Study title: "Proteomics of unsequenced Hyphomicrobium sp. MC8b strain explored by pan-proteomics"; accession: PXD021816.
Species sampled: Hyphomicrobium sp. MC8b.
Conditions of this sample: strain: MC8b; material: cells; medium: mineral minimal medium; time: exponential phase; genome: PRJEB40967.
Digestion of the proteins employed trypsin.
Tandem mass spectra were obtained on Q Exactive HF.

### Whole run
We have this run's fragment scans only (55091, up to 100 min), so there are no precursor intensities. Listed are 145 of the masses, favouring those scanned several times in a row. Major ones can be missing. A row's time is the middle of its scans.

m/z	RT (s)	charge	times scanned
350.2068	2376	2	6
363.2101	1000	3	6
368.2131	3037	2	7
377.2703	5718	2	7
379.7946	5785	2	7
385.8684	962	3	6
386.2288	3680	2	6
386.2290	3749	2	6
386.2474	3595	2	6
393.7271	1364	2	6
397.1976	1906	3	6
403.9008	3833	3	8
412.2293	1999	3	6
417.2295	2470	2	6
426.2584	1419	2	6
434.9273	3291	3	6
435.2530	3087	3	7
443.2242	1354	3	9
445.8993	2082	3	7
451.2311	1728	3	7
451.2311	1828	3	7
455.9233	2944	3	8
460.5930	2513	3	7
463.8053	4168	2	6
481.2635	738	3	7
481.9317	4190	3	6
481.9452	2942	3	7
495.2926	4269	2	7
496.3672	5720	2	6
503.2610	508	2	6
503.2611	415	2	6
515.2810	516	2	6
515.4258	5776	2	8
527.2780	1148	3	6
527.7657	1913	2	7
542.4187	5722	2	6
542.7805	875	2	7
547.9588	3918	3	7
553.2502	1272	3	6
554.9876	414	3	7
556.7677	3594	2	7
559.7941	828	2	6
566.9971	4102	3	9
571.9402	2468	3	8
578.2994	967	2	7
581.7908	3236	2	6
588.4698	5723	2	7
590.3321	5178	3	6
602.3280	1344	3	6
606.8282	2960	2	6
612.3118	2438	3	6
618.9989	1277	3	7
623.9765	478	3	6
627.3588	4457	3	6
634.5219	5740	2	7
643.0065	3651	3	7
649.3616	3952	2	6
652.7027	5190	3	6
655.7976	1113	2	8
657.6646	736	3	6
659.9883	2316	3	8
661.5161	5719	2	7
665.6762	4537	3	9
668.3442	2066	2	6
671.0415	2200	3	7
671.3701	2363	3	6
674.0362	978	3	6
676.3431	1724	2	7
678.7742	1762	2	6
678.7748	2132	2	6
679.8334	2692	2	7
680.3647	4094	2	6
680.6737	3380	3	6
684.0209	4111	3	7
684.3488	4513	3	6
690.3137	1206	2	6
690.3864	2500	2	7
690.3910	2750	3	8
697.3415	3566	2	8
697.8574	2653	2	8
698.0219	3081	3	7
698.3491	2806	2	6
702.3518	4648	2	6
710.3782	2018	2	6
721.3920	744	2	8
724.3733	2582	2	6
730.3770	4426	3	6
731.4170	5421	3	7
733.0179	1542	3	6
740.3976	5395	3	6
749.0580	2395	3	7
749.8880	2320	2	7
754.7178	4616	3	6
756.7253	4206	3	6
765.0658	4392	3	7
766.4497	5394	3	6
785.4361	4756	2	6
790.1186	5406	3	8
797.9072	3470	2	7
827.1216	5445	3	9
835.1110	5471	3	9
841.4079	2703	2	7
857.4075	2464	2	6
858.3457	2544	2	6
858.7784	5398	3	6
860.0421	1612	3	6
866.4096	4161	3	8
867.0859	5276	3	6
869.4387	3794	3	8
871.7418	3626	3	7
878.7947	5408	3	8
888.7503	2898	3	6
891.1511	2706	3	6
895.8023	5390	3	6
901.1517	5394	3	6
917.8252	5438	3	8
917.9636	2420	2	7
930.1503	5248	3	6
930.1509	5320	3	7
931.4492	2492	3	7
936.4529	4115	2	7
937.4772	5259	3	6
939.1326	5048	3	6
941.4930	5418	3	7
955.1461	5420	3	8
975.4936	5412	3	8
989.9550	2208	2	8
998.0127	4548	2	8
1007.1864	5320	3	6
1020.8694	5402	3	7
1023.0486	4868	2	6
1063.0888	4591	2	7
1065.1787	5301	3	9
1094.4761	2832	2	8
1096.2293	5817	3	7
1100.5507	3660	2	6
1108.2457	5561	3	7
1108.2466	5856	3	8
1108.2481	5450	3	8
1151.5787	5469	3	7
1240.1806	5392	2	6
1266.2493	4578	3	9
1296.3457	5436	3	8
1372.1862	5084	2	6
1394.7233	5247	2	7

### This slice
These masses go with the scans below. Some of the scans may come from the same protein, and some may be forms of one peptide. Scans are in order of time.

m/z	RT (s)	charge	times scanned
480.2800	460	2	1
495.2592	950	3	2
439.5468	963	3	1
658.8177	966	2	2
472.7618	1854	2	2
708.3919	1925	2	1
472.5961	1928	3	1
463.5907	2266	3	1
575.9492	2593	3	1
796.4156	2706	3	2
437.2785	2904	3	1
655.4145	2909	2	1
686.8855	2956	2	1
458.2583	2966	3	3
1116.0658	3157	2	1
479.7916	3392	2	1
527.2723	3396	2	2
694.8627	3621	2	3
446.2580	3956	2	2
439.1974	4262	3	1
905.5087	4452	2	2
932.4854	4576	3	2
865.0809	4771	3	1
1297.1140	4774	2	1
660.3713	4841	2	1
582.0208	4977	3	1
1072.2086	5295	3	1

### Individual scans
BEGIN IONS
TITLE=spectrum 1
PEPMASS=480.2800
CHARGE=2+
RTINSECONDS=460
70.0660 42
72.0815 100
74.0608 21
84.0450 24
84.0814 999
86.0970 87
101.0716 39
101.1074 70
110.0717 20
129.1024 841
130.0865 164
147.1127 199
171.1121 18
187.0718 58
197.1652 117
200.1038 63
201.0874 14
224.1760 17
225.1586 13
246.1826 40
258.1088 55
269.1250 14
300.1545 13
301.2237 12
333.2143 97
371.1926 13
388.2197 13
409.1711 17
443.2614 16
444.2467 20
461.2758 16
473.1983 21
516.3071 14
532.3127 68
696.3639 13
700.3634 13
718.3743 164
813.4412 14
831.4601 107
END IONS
Rank 1: KLGQ(deam)AQSVK
Confidence: very high, 98%
Protein: Probable transcriptional regulatory protein SAMN04488557_0852 (SAMN04488557_0852, A0A1I7MZI2, Hyphomicrobium facile)
Annotated peaks:
72.0815  imm V
84.0450  imm Q-NH3
84.0814  imm K-NH3
86.0970  imm L/I
101.0716  imm Q
101.1074  a1
129.1024  y1-H2O
130.0865  y1-NH3
147.1127  y1
224.1760  b2-H2O
225.1586  b2-NH3
246.1826  y2
258.1088  internal GQ(deam)A
300.1545  internal LGQ(deam)
333.2143  y3
371.1926  internal LGQ(deam)A
443.2614  y4-H2O
444.2467  y4-NH3
461.2758  y4
532.3127  y5
696.3639  b7-H2O
700.3634  y7-H2O
718.3743  y7
813.4412  b8
831.4601  y8

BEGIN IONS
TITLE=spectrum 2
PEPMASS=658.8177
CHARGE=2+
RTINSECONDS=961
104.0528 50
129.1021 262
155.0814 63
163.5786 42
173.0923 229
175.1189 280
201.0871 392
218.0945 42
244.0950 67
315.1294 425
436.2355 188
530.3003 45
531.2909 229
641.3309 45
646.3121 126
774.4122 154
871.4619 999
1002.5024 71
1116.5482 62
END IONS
Rank 1: AENMPKDNIER
Confidence: very high, 99%
Protein: Probable transcriptional regulatory protein SAMN04488557_0852 (SAMN04488557_0852, A0A1I7MZI2, Hyphomicrobium facile)
Annotated peaks:
104.0528  imm M
173.0923  a2
175.1189  y1
201.0871  b2
244.0950  internal EN
315.1294  b3
436.2355  y7 2+
531.2909  y4
646.3121  y5
774.4122  y6
871.4619  y7
1002.5024  y8
1116.5482  y9

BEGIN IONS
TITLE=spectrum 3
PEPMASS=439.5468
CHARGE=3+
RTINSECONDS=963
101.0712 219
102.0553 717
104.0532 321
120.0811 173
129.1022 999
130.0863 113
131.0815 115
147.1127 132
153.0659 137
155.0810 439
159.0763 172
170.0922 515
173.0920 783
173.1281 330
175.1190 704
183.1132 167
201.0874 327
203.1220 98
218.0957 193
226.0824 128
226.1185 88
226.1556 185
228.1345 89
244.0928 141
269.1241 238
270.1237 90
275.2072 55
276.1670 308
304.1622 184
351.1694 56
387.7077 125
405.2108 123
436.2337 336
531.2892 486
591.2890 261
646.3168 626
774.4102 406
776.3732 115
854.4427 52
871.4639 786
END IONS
Same neutral mass as scan 2, in a different charge state and at about the same time. Recurring here: that scan's b2, y1, y4, y5, y6, y7 and y7 2+.
Rank 1: AENMPKDNIER
Confidence: very high, 99%
Protein: Probable transcriptional regulatory protein SAMN04488557_0852 (SAMN04488557_0852, A0A1I7MZI2, Hyphomicrobium facile)
Annotated peaks:
102.0553  imm E
104.0532  imm M
173.0920  a2
175.1190  y1
201.0874  b2
226.0824  internal EN-H2O
226.1556  internal PK
228.1345  internal NI
244.0928  internal EN
304.1622  y2
387.7077  y6 2+
436.2337  y7 2+
531.2892  y4
646.3168  y5
774.4102  y6
854.4427  y7-NH3
871.4639  y7

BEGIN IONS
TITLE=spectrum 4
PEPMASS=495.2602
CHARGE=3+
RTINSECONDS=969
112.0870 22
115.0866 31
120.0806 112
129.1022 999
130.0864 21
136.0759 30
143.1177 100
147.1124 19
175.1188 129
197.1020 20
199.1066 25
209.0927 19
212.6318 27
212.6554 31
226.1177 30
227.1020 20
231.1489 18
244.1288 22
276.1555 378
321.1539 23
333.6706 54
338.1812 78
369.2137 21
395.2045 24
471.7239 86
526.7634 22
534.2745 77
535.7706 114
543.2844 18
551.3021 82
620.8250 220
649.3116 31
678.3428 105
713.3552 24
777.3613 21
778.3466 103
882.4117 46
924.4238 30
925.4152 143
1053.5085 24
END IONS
Rank 1: unassigned

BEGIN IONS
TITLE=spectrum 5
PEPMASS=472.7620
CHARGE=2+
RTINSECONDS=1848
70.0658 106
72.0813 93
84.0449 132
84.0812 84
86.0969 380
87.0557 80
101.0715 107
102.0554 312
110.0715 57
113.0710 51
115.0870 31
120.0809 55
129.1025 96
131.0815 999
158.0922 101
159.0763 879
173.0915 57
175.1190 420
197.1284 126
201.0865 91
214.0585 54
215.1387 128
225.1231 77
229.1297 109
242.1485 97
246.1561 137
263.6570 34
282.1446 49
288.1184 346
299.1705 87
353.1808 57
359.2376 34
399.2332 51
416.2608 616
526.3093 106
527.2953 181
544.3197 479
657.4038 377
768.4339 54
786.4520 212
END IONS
Rank 1: unassigned

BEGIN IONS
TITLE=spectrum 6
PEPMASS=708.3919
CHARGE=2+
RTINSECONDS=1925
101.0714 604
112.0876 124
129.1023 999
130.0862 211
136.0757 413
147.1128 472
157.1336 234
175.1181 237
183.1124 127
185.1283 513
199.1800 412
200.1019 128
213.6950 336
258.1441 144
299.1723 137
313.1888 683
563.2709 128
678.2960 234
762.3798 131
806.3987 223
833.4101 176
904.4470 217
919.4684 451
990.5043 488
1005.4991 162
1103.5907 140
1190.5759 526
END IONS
Rank 1: LAQLALKDTDAEK
Confidence: very high, 99%
Protein: Large ribosomal subunit protein uL10 (rplJ, A0A1I7NCZ9, Hyphomicrobium facile)
Annotated peaks:
101.0714  imm Q
129.1023  y1-H2O
130.0862  y1-NH3
147.1128  y1
157.1336  a2
185.1283  b2
200.1019  internal AQ
258.1441  y2-H2O
313.1888  b3
563.2709  y5
678.2960  y6
806.3987  y7
919.4684  y8
990.5043  y9
1103.5907  y10

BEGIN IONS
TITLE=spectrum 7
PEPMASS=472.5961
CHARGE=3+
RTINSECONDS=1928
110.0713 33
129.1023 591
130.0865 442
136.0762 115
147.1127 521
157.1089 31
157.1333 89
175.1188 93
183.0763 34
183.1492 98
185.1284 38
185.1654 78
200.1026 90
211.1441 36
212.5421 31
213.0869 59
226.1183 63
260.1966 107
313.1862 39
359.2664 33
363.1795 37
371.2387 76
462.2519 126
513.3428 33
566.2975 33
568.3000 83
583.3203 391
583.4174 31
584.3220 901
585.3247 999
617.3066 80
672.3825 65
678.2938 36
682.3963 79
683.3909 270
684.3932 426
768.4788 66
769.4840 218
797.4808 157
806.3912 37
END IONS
The same neutral mass as scan 6, at another charge and at about the same time. The peaks in common include scan 6's b2, b3, y1, y6 and y7.
Rank 1: LAQLALKDTDAEK
Confidence: high, 90%
Protein: Large ribosomal subunit protein uL10 (rplJ, A0A1I7NCZ9, Hyphomicrobium facile)
Annotated peaks:
129.1023  y1-H2O
130.0865  y1-NH3
147.1127  y1
157.1333  a2
185.1284  b2
313.1862  b3
678.2938  y6
806.3912  y7

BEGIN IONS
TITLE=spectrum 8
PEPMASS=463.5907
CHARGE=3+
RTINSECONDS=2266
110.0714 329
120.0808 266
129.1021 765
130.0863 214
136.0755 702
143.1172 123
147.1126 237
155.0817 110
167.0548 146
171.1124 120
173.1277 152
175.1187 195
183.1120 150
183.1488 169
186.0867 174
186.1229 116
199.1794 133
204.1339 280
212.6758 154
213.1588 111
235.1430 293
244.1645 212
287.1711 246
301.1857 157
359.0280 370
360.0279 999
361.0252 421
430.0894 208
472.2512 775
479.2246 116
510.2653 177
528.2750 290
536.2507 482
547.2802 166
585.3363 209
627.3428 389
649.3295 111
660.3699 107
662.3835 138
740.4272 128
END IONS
Rank 1: GNDKLVILGGAM(ox)GK
Confidence: very high, 99%
Protein: Large ribosomal subunit protein uL10 (rplJ, A0A1I7NCZ9, Hyphomicrobium facile)
Annotated peaks:
129.1021  y1-H2O
130.0863  y1-NH3
147.1126  y1
186.0867  internal GGA
186.1229  y2-H2O
204.1339  y2
287.1711  y3-CH4SO
472.2512  y6-CH4SO
479.2246  y5
510.2653  b5-H2O
528.2750  b5
536.2507  y6
585.3363  y7-CH4SO
627.3428  b6
649.3295  y7
740.4272  b7

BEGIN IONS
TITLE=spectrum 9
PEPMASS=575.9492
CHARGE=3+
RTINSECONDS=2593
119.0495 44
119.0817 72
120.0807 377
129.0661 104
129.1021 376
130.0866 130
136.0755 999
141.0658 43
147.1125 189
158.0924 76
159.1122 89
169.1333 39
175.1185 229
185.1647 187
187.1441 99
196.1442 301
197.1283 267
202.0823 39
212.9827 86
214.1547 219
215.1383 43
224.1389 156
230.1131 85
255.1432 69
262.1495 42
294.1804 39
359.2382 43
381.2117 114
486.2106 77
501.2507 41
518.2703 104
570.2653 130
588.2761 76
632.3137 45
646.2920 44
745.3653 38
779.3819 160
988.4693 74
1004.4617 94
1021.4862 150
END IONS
Rank 1: QLYGGSVNQFNH(ox)AFK
Confidence: very low, 25%
Protein: O-acetylhomoserine sulfhydrylase (SAMN04488557_1556, A0A1I7NCB2, Hyphomicrobium facile), if the peptide is right
Annotated peaks:
120.0807  imm F
129.1021  y1-H2O
130.0866  y1-NH3
136.0755  imm Y
147.1125  y1
202.0823  internal GGS
214.1547  a2
224.1389  b2-H2O
294.1804  y2
486.2106  internal FNH(ox)A
518.2703  y4
588.2761  b6-H2O
632.3137  y5
779.3819  y6
1004.4617  y8-NH3
1021.4862  y8

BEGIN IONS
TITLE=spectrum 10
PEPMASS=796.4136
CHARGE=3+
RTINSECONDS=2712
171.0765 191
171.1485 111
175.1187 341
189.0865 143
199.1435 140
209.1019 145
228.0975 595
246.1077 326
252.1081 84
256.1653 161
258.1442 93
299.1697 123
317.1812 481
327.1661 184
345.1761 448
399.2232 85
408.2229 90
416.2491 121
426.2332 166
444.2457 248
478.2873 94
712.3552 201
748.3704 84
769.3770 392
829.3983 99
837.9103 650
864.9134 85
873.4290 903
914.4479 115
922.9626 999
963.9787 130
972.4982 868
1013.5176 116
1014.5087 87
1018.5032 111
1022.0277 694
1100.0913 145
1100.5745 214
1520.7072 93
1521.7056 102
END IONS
Rank 1: STGVVVVAHNTGMVAAQSAEFRR
Confidence: very high, 99%
Protein: Large ribosomal subunit protein uL10 (rplJ, A0A1I7NCZ9, Hyphomicrobium facile)
Annotated peaks:
171.0765  b2-H2O
171.1485  internal VV-CO
175.1187  y1
189.0865  b2
199.1435  internal VV
209.1019  internal AH
228.0975  b3-H2O
246.1077  b3
252.1081  internal HN
256.1653  internal GVV
258.1442  internal TGV
317.1812  a4
327.1661  b4-H2O
345.1761  b4
416.2491  a5
426.2332  b5-H2O
444.2457  b5
478.2873  y3
712.3552  y13 2+
748.3704  y6-NH3
769.3770  y14 2+
829.3983  y15-NH3 2+
837.9103  y15 2+
864.9134  y16-NH3 2+
873.4290  y16 2+
914.4479  y17-NH3 2+
922.9626  y17 2+
963.9787  y18-NH3 2+
972.4982  y18 2+
1013.5176  y19-NH3 2+
1018.5032  y9-NH3
1022.0277  y19 2+
1520.7072  y14-NH3
1521.7056  y14-NH3 13C

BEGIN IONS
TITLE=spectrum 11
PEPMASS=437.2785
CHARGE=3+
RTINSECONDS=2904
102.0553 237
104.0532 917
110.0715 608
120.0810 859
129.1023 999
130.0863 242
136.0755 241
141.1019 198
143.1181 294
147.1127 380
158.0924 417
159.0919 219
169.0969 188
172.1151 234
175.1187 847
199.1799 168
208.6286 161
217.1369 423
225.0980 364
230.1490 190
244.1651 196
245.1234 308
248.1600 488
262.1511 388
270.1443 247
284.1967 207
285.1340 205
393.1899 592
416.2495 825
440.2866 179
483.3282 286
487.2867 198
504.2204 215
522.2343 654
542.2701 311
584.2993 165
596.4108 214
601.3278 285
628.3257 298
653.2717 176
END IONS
Rank 1: AKIIGLLNAPATK
Confidence: low, 50%
Also possible: AKLIGLLNAPATK, low, 50%
Protein: Large ribosomal subunit protein uL10 (rplJ, A0A1I7NCZ9, Hyphomicrobium facile)
Annotated peaks (best match):
129.1023  y1-H2O
130.0863  y1-NH3
147.1127  y1
208.6286  y4 2+
230.1490  y2-H2O
248.1600  y2
270.1443  internal PAT
284.1967  internal IIG
416.2495  y4
483.3282  b5
487.2867  y5
584.2993  y6-NH3
596.4108  b6
601.3278  y6
Further peaks fit a co-eluting peptide: ISHFGLMEMSR (3+, m/z 436.55): y1 175.1187, y2 262.1511, y3 393.1899, y4 522.2343, b5 542.2701, y5 653.2717

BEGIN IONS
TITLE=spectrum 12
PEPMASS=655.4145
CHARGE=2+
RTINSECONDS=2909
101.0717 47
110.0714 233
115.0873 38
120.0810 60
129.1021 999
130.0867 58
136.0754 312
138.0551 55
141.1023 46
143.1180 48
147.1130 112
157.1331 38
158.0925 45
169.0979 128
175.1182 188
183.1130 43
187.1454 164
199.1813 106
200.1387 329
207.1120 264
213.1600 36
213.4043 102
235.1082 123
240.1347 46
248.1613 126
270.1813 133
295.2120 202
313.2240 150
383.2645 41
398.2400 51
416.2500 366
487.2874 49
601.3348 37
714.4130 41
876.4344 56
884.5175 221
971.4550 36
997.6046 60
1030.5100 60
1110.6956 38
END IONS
Rank 1: AKIIGLLNAPATK
Confidence: low, 50%
Also possible: AKLIGLLNAPATK, low, 50%
Protein: Large ribosomal subunit protein uL10 (rplJ, A0A1I7NCZ9, Hyphomicrobium facile)
Annotated peaks (best match):
129.1021  y1-H2O
130.0867  y1-NH3
147.1130  y1
183.1130  b2-NH3
200.1387  b2
240.1347  internal APA
248.1613  y2
295.2120  b3-H2O
313.2240  b3
398.2400  y4-H2O
416.2500  y4
487.2874  y5
601.3348  y6
714.4130  y7
884.5175  y9
997.6046  y10
1110.6956  y11

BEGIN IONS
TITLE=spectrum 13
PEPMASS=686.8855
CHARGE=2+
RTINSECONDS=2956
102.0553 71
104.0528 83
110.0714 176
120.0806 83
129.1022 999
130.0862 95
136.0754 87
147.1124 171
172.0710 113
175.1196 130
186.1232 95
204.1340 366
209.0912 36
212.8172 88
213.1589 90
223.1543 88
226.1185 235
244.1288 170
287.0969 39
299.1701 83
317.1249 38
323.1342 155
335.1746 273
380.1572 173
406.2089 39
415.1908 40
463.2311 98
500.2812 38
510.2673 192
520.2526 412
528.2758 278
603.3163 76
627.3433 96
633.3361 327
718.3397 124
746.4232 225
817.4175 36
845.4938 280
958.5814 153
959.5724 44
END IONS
Relative to scan 8, this peptide measures about 15.99 Da lighter. The peaks in common include that scan's b5, b6, y1 and y2. Moved by the same mass: scan 8's y5 to 463.2311, y6 to 520.2526, y7 to 633.3361.
Rank 1: GNDKLVILGGAMGK
Confidence: very high, 99%
Protein: Large ribosomal subunit protein uL10 (rplJ, A0A1I7NCZ9, Hyphomicrobium facile)
Annotated peaks:
104.0528  imm M
129.1022  y1-H2O
130.0862  y1-NH3
147.1124  y1
172.0710  b2
186.1232  y2-H2O
204.1340  y2
213.1589  internal LV
244.1288  internal DK
287.0969  b3
299.1701  internal LGGA
317.1249  internal GGAM
335.1746  y3
406.2089  y4
415.1908  b4
463.2311  y5
500.2812  a5
510.2673  b5-H2O
520.2526  y6
528.2758  b5
627.3433  b6
633.3361  y7
746.4232  y8
845.4938  y9
958.5814  y10

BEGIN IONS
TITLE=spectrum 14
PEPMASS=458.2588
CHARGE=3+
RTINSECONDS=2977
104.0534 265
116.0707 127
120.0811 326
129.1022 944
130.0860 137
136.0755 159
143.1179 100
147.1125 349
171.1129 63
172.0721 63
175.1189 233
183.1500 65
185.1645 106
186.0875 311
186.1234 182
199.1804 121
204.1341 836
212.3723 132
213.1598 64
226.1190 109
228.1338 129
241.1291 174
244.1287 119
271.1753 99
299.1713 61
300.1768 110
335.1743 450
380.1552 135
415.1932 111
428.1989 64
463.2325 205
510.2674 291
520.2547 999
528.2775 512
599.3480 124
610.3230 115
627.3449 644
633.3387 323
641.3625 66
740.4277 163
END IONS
The same neutral mass as scan 13, at another charge and at about the same time. Shared peaks include scan 13's b5, b6, y1, y2, y3, y5, y6 and y7.
Rank 1: GNDKLVILGGAMGK
Confidence: very high, 99%
Protein: Large ribosomal subunit protein uL10 (rplJ, A0A1I7NCZ9, Hyphomicrobium facile)
Annotated peaks:
104.0534  imm M
129.1022  y1-H2O
130.0860  y1-NH3
143.1179  internal LG-CO
147.1125  y1
171.1129  internal LG
172.0721  b2
185.1645  internal LV-CO
186.0875  internal GGA
186.1234  y2-H2O
204.1341  y2
213.1598  internal LV
228.1338  internal LGG
244.1287  internal DK
299.1713  internal LGGA
335.1743  y3
415.1932  b4
463.2325  y5
510.2674  b5-H2O
520.2547  y6
528.2775  b5
599.3480  a6
610.3230  b6-NH3
627.3449  b6
633.3387  y7
740.4277  b7

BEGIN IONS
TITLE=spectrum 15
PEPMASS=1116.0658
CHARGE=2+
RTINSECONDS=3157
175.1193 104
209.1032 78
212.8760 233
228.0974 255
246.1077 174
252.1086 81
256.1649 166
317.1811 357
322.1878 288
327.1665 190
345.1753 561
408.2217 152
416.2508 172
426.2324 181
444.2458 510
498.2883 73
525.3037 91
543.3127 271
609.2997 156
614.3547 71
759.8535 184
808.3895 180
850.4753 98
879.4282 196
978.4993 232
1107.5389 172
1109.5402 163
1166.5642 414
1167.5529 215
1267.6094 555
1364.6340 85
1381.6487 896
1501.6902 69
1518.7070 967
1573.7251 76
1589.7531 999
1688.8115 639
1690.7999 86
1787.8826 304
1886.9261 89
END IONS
Against scan 10, the neutral mass is about 156.10 Da lighter. Recurring here: that scan's b3, b4, b5 and y1. Shifted by that mass, divided by the ion's charge: scan 10's y3 to 322.1878 (y2 here), y15 2+ to 759.8535 (y14 2+ here).
Rank 1: STGVVVVAHNTGMVAAQSAEFR
Confidence: very high, 99%
Protein: Large ribosomal subunit protein uL10 (rplJ, A0A1I7NCZ9, Hyphomicrobium facile)
Annotated peaks:
175.1193  y1
209.1032  internal AH
228.0974  b3-H2O
246.1077  b3
252.1086  internal HN
256.1649  internal GVV
317.1811  a4
322.1878  y2
327.1665  b4-H2O
345.1753  b4
416.2508  a5
426.2324  b5-H2O
444.2458  b5
525.3037  b6-H2O
543.3127  b6
609.2997  y5
759.8535  y14 2+
808.3895  y7
850.4753  b9
879.4282  y8
978.4993  y9
1107.5389  precursor-NH3 2+
1109.5402  y10
1166.5642  y11
1267.6094  y12
1364.6340  y13-NH3
1381.6487  y13
1501.6902  y14-NH3
1518.7070  y14
1589.7531  y15
1688.8115  y16
1787.8826  y17
1886.9261  y18

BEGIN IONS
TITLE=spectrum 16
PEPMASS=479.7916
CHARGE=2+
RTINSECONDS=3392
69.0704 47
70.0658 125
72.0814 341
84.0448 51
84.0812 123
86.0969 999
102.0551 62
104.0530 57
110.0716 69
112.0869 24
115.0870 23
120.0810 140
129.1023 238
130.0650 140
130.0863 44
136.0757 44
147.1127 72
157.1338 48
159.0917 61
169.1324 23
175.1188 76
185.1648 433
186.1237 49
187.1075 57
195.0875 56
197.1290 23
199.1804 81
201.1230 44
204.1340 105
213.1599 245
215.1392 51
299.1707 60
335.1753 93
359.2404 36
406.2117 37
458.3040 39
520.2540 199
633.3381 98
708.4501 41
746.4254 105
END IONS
Against scan 14, this peptide measures about 414.19 Da lighter. Recurring here: that scan's y1, y2, y3, y6 and y7. Shifted by that mass: scan 14's b6 to 213.1599 (b2 here).
Rank 1: LVILGGAMGK
Confidence: very high, 99%
Protein: Large ribosomal subunit protein uL10 (rplJ, A0A1I7NCZ9, Hyphomicrobium facile)
Annotated peaks:
72.0814  imm V
84.0812  imm K-NH3
86.0969  imm L/I
104.0530  imm M
129.1023  y1-H2O
130.0863  y1-NH3
147.1127  y1
185.1648  a2
186.1237  y2-H2O
187.1075  y2-NH3
204.1340  y2
213.1599  b2
299.1707  internal LGGA
335.1753  y3
406.2117  y4
520.2540  y6
633.3381  y7
746.4254  y8

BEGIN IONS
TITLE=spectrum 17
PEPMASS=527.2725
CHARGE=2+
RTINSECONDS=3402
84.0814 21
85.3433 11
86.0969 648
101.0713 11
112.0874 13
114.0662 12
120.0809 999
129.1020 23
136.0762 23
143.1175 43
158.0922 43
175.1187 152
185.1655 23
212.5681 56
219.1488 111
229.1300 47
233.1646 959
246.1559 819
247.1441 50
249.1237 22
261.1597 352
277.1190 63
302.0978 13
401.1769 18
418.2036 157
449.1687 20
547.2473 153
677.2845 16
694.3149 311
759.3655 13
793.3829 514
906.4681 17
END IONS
Rank 1: FIVFEGDAR
Confidence: very high, 99%
Protein: Putative NAD(P)H nitroreductase (SAMN04488557_1457, A0A1I7NBS0, Hyphomicrobium facile)
Annotated peaks:
86.0969  imm L/I
112.0874  imm R-NH3
120.0809  imm F
158.0922  y1-NH3
175.1187  y1
219.1488  internal VF-CO
229.1300  y2-NH3
233.1646  a2
246.1559  y2
247.1441  internal VF
249.1237  internal FE-CO
261.1597  b2
277.1190  internal FE
302.0978  internal EGD
401.1769  y4-NH3
418.2036  y4
449.1687  internal FEGD
547.2473  y5
677.2845  y6-NH3
694.3149  y6
793.3829  y7
906.4681  y8

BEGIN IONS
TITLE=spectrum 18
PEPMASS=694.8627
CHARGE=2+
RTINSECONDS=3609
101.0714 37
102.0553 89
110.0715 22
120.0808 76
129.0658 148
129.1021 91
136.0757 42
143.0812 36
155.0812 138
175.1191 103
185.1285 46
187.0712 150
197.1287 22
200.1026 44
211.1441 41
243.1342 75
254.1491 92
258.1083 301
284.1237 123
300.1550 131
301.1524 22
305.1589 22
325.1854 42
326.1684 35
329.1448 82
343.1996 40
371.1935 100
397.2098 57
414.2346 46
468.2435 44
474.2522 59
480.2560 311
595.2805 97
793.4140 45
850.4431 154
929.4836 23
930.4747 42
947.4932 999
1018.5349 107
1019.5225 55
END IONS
Rank 1: EQIAESARIESR
Confidence: very low, 35%
Annotated peaks:
101.0714  imm Q
102.0553  a1
175.1191  y1
185.1285  internal IA
243.1342  internal IE
258.1083  b2
343.1996  a3
371.1935  b3
474.2522  y8 2+
929.4836  y8-H2O
930.4747  y8-NH3
947.4932  y8
1018.5349  y9

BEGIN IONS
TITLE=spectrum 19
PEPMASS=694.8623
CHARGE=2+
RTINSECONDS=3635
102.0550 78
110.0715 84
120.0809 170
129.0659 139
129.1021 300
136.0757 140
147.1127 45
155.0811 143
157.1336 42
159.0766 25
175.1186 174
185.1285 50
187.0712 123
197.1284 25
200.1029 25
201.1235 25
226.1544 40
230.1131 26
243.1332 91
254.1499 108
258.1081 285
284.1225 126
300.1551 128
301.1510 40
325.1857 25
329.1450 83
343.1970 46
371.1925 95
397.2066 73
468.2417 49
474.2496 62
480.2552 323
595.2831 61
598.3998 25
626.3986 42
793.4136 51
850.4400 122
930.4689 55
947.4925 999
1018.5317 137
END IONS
Rank 1: EQIAESARIESR
Confidence: very low, 35%
Annotated peaks:
102.0550  a1
157.1336  internal IA-CO
159.0766  internal SA
175.1186  y1
185.1285  internal IA
230.1131  a2
243.1332  internal IE
258.1081  b2
343.1970  a3
371.1925  b3
474.2496  y8 2+
930.4689  y8-NH3
947.4925  y8
1018.5317  y9

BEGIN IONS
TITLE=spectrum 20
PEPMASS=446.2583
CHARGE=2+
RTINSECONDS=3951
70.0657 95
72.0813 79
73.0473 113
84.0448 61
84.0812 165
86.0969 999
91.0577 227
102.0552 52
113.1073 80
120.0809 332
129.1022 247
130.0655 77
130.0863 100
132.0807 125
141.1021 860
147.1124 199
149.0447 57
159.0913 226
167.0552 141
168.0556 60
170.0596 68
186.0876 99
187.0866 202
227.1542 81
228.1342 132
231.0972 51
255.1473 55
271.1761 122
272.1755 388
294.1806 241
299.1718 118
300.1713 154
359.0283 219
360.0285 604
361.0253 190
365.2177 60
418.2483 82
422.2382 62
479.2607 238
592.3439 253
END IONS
Rank 1: LWLGGAFK
Confidence: very high, 99%
Protein: PQQ-dependent dehydrogenase, methanol/ethanol family (SAMN04488557_2526, A0A1I7NKL7, Hyphomicrobium facile)
Annotated peaks:
84.0812  imm K-NH3
86.0969  imm L/I
120.0809  imm F
129.1022  y1-H2O
130.0863  y1-NH3
147.1124  y1
159.0913  imm W
186.0876  internal GGA
228.1342  internal LGG
272.1755  a2
294.1806  y2
299.1718  internal LGGA
300.1713  b2
365.2177  y3
422.2382  y4
479.2607  y5
592.3439  y6

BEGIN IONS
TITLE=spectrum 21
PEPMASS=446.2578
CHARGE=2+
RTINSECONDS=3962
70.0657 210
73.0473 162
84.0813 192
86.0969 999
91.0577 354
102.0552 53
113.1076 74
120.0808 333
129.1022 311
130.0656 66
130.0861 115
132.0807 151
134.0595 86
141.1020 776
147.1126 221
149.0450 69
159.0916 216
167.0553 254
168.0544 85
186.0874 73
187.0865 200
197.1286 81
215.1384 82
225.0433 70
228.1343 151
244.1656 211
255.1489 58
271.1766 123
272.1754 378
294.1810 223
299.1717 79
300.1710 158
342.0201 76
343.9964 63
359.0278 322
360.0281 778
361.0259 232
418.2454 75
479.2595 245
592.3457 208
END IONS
The same precursor as scan 20 and at about the same time. The peaks in common include scan 20's b2, y1, y2, y5 and y6.
Rank 1: LWLGGAFK
Confidence: very high, 98%
Protein: PQQ-dependent dehydrogenase, methanol/ethanol family (SAMN04488557_2526, A0A1I7NKL7, Hyphomicrobium facile)
Annotated peaks:
84.0813  imm K-NH3
86.0969  imm L/I
120.0808  imm F
129.1022  y1-H2O
130.0861  y1-NH3
147.1126  y1
159.0916  imm W
186.0874  internal GGA
228.1343  internal LGG
272.1754  a2
294.1810  y2
299.1717  internal LGGA
300.1710  b2
479.2595  y5
592.3457  y6

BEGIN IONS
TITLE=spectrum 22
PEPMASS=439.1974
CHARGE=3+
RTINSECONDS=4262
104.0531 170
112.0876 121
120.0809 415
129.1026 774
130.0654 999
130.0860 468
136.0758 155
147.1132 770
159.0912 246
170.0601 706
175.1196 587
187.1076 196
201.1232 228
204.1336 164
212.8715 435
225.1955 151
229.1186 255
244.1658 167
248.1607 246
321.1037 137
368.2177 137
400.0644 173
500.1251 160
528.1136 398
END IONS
Rank 1: not identified

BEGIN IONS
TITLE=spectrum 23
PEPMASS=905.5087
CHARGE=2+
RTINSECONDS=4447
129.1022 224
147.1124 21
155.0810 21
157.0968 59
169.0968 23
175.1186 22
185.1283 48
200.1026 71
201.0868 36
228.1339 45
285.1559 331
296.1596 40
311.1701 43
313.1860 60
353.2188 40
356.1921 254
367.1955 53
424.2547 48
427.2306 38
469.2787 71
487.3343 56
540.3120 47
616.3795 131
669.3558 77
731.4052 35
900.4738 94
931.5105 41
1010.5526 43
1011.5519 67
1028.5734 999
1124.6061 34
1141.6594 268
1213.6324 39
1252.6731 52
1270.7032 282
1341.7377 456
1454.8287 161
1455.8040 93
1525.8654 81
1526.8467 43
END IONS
Rank 1: no reliable match

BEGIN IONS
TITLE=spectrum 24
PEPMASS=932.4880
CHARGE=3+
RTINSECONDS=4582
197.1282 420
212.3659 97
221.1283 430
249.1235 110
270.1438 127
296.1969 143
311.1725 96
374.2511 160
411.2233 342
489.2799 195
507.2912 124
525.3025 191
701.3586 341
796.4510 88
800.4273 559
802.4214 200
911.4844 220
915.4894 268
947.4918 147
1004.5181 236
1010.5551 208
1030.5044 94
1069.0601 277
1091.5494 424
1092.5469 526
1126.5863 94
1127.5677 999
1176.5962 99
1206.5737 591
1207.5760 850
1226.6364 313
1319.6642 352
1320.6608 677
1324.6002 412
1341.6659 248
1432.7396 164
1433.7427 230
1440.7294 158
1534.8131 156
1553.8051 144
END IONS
Rank 1: no peptide assigned

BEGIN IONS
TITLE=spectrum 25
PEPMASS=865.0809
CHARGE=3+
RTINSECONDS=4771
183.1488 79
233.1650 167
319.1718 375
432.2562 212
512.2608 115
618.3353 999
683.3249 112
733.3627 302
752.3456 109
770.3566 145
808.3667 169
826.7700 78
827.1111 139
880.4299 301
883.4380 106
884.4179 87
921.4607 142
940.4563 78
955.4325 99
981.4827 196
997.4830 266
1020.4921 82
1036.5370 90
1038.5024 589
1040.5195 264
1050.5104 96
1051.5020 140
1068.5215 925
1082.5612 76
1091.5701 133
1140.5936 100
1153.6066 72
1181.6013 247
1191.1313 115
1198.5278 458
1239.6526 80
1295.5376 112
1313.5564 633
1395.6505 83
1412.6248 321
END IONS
Rank 1: FIGGHGNSIGGAIVDC(cam)GTFDWLGSR
Confidence: very high, 99%
Protein: O-acetylhomoserine sulfhydrylase (SAMN04488557_1556, A0A1I7NCB2, Hyphomicrobium facile)
Annotated peaks:
233.1650  a2
319.1718  y3
432.2562  y4
512.2608  b5
618.3353  y5
683.3249  b7
733.3627  y6
752.3456  b8-H2O
770.3566  b8
880.4299  y7
883.4380  b9
940.4563  b10
981.4827  y8
997.4830  b11
1020.4921  y9-H2O
1038.5024  y9
1040.5195  a12
1050.5104  b12-H2O
1051.5020  b12-NH3
1068.5215  b12
1153.6066  a13
1181.6013  b13
1198.5278  y10
1295.5376  y11-H2O
1313.5564  y11
1412.6248  y12

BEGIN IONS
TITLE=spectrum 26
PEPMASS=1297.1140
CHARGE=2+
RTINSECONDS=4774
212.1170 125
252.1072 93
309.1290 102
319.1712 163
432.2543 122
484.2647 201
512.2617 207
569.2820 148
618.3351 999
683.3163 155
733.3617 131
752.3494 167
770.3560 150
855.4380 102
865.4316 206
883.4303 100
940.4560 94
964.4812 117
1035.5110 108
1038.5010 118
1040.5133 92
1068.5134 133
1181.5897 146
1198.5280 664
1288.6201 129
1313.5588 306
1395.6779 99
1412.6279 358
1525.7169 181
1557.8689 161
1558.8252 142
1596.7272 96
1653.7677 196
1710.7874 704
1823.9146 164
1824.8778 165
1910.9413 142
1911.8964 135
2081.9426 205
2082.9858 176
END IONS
The same neutral mass as scan 25, at another charge and at about the same time. The peaks in common include scan 25's y3, y4, y5, y6, y9, y10, y11 and y12.
Rank 1: FIGGHGNSIGGAIVDC(cam)GTFDWLGSR
Confidence: very high, 99%
Protein: O-acetylhomoserine sulfhydrylase (SAMN04488557_1556, A0A1I7NCB2, Hyphomicrobium facile)
Annotated peaks:
252.1072  internal GGH
309.1290  internal HGN
319.1712  y3
432.2543  y4
484.2647  a5
512.2617  b5
569.2820  b6
618.3351  y5
683.3163  b7
733.3617  y6
752.3494  b8-H2O
770.3560  b8
865.4316  b9-H2O
883.4303  b9
940.4560  b10
1038.5010  y9
1068.5134  b12
1181.5897  b13
1198.5280  y10
1288.6201  precursor-NH3 2+
1313.5588  y11
1395.6779  b15
1412.6279  y12
1525.7169  y13
1596.7272  y14
1653.7677  y15
1710.7874  y16
2081.9426  y20

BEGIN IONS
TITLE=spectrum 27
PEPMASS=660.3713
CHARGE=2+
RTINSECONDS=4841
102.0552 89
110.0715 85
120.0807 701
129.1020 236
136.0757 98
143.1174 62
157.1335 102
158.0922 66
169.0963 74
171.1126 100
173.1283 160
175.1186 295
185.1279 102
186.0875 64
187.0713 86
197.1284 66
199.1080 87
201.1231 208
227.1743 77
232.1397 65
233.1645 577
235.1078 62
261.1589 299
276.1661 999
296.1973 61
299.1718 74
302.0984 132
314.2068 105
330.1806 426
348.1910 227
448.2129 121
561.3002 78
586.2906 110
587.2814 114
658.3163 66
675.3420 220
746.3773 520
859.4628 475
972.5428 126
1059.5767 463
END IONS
Rank 1: LFSLLANIGDTR
Confidence: very high, 99%
Protein: O-acetylhomoserine sulfhydrylase (SAMN04488557_1556, A0A1I7NCB2, Hyphomicrobium facile)
Annotated peaks:
120.0807  imm F
143.1174  internal IG-CO
157.1335  internal LA-CO
158.0922  y1-NH3
171.1126  internal IG
173.1283  internal SL-CO
175.1186  y1
185.1279  internal LA
186.0875  internal AN
201.1231  internal SL
227.1743  internal LL
233.1645  a2
235.1078  internal FS
261.1589  b2
276.1661  y2
296.1973  internal SLL-H2O
299.1718  internal LAN
314.2068  internal SLL
330.1806  b3-H2O
348.1910  b3
448.2129  y4
561.3002  y5
658.3163  y6-NH3
675.3420  y6
746.3773  y7
859.4628  y8
972.5428  y9
1059.5767  y10

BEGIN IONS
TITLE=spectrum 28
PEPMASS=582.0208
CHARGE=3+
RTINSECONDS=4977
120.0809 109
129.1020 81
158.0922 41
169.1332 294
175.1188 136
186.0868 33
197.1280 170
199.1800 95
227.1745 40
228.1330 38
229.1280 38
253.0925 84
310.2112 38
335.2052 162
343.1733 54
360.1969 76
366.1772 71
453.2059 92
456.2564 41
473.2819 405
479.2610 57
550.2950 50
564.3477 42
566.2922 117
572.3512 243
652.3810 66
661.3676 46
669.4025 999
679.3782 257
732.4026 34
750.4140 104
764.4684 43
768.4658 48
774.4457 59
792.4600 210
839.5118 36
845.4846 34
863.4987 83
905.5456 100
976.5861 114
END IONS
Rank 1: LISIHDLLAVPVLNAR
Confidence: very high, 99%
Protein: Magnesium transporter MgtE (SAMN04488557_0483, A0A1I7MVS8, Hyphomicrobium facile)
Annotated peaks:
158.0922  y1-NH3
169.1332  internal VP-CO
175.1188  y1
186.0868  internal NA
197.1280  internal VP
199.1800  a2
227.1745  b2
228.1330  internal LN
229.1280  y2-NH3
253.0925  internal HD
310.2112  internal PVL
335.2052  y6 2+
343.1733  y3-NH3
360.1969  y3
366.1772  internal IHD
453.2059  internal SIHD
456.2564  y4-NH3
473.2819  y4
479.2610  internal IHDL
564.3477  b5
572.3512  y5
652.3810  y6-NH3
661.3676  b6-H2O
669.4025  y6
679.3782  b6
764.4684  a7
768.4658  y7
774.4457  b7-H2O
792.4600  b7
839.5118  y8
905.5456  b8
976.5861  b9

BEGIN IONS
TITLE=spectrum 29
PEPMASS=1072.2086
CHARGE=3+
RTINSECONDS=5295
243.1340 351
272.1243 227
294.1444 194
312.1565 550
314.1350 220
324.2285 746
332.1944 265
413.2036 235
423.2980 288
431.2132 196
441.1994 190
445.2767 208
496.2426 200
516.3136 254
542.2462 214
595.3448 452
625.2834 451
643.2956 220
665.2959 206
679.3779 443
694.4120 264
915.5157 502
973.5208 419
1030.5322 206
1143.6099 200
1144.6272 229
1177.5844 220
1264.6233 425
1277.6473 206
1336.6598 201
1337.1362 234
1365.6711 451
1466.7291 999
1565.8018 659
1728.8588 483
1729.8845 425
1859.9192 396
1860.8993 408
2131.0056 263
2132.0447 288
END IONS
Rank 1: ESLETSPIIVGNVM(ox)YVTTSFDHVYALNAK
Confidence: high, 90%
Protein: PQQ-dependent dehydrogenase, methanol/ethanol family (SAMN04488557_2526, A0A1I7NKL7, Hyphomicrobium facile)
Annotated peaks:
243.1340  internal LE
312.1565  b3-H2O
324.2285  internal PII
332.1944  y3
423.2980  internal PIIV
431.2132  internal SLET
441.1994  b4-H2O
445.2767  y4
516.3136  y5
542.2462  b5-H2O
679.3779  y6
915.5157  y8
1030.5322  y9
1177.5844  y10
1264.6233  y11
1365.6711  y12
1466.7291  y13
1565.8018  y14
1728.8588  y15

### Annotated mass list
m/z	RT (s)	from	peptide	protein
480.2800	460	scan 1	KLGQ(deam)AQSVK	Probable transcriptional regulatory protein SAMN04488557_0852 (A0A1I7MZI2)
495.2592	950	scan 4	unlabelled	-
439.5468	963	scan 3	AENMPKDNIER	Probable transcriptional regulatory protein SAMN04488557_0852 (A0A1I7MZI2)
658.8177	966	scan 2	AENMPKDNIER	Probable transcriptional regulatory protein SAMN04488557_0852 (A0A1I7MZI2)
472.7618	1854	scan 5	unlabelled	-
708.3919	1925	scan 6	LAQLALKDTDAEK	rplJ
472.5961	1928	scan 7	LAQLALKDTDAEK	rplJ
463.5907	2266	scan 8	GNDKLVILGGAM(ox)GK	rplJ
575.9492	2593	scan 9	QLYGGSVNQFNH(ox)AFK (only a guess)	O-acetylhomoserine sulfhydrylase (A0A1I7NCB2), if the peptide is right
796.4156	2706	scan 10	STGVVVVAHNTGMVAAQSAEFRR	rplJ
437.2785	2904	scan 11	AKIIGLLNAPATK (I or L uncertain)	rplJ
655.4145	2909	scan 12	AKIIGLLNAPATK (I or L uncertain)	rplJ
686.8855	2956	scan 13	GNDKLVILGGAMGK	rplJ
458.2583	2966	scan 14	GNDKLVILGGAMGK	rplJ
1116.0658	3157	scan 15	STGVVVVAHNTGMVAAQSAEFR	rplJ
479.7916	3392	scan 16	LVILGGAMGK	rplJ
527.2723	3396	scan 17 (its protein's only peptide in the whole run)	FIVFEGDAR	Putative NAD(P)H nitroreductase (A0A1I7NBS0) (rests on one peptide)
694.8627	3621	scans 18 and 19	EQIAESARIESR (only a guess)	-
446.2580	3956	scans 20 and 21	LWLGGAFK	PQQ-dependent dehydrogenase, methanol/ethanol family (A0A1I7NKL7)
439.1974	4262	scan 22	unlabelled	-
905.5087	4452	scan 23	unlabelled	-
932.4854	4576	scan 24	unlabelled	-
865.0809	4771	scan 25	FIGGHGNSIGGAIVDC(cam)GTFDWLGSR	O-acetylhomoserine sulfhydrylase (A0A1I7NCB2)
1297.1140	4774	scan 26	FIGGHGNSIGGAIVDC(cam)GTFDWLGSR	O-acetylhomoserine sulfhydrylase (A0A1I7NCB2)
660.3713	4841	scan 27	LFSLLANIGDTR	O-acetylhomoserine sulfhydrylase (A0A1I7NCB2)
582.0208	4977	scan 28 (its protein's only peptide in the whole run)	LISIHDLLAVPVLNAR	Magnesium transporter MgtE (A0A1I7MVS8) (rests on one peptide)
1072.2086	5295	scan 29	ESLETSPIIVGNVM(ox)YVTTSFDHVYALNAK	PQQ-dependent dehydrogenase, methanol/ethanol family (A0A1I7NKL7)

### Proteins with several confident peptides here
- Scans 1, 2 and 3: 2 peptides of Probable transcriptional regulatory protein SAMN04488557_0852 (SAMN04488557_0852, A0A1I7MZI2, Hyphomicrobium facile). These scans cover residues 58-68 and 189-197 of its 249 residues.
- Scans 6, 7, 8, 10, 11, 12, 13, 14, 15 and 16: 6 peptides of Large ribosomal subunit protein uL10 (rplJ, A0A1I7NCZ9, Hyphomicrobium facile). These scans cover residues 19-41, 57-69, 99-112 and 134-146 of its 173 residues.
- Scans 20, 21 and 29: 2 peptides of PQQ-dependent dehydrogenase, methanol/ethanol family (SAMN04488557_2526, A0A1I7NKL7, Hyphomicrobium facile). These scans cover residues 100-128 and 455-462 of its 573 residues.
- Scans 25, 26 and 27: 2 peptides of O-acetylhomoserine sulfhydrylase (SAMN04488557_1556, A0A1I7NCB2, Hyphomicrobium facile). These scans cover residues 211-235 and 366-377 of its 429 residues. Scan 9 may belong here too.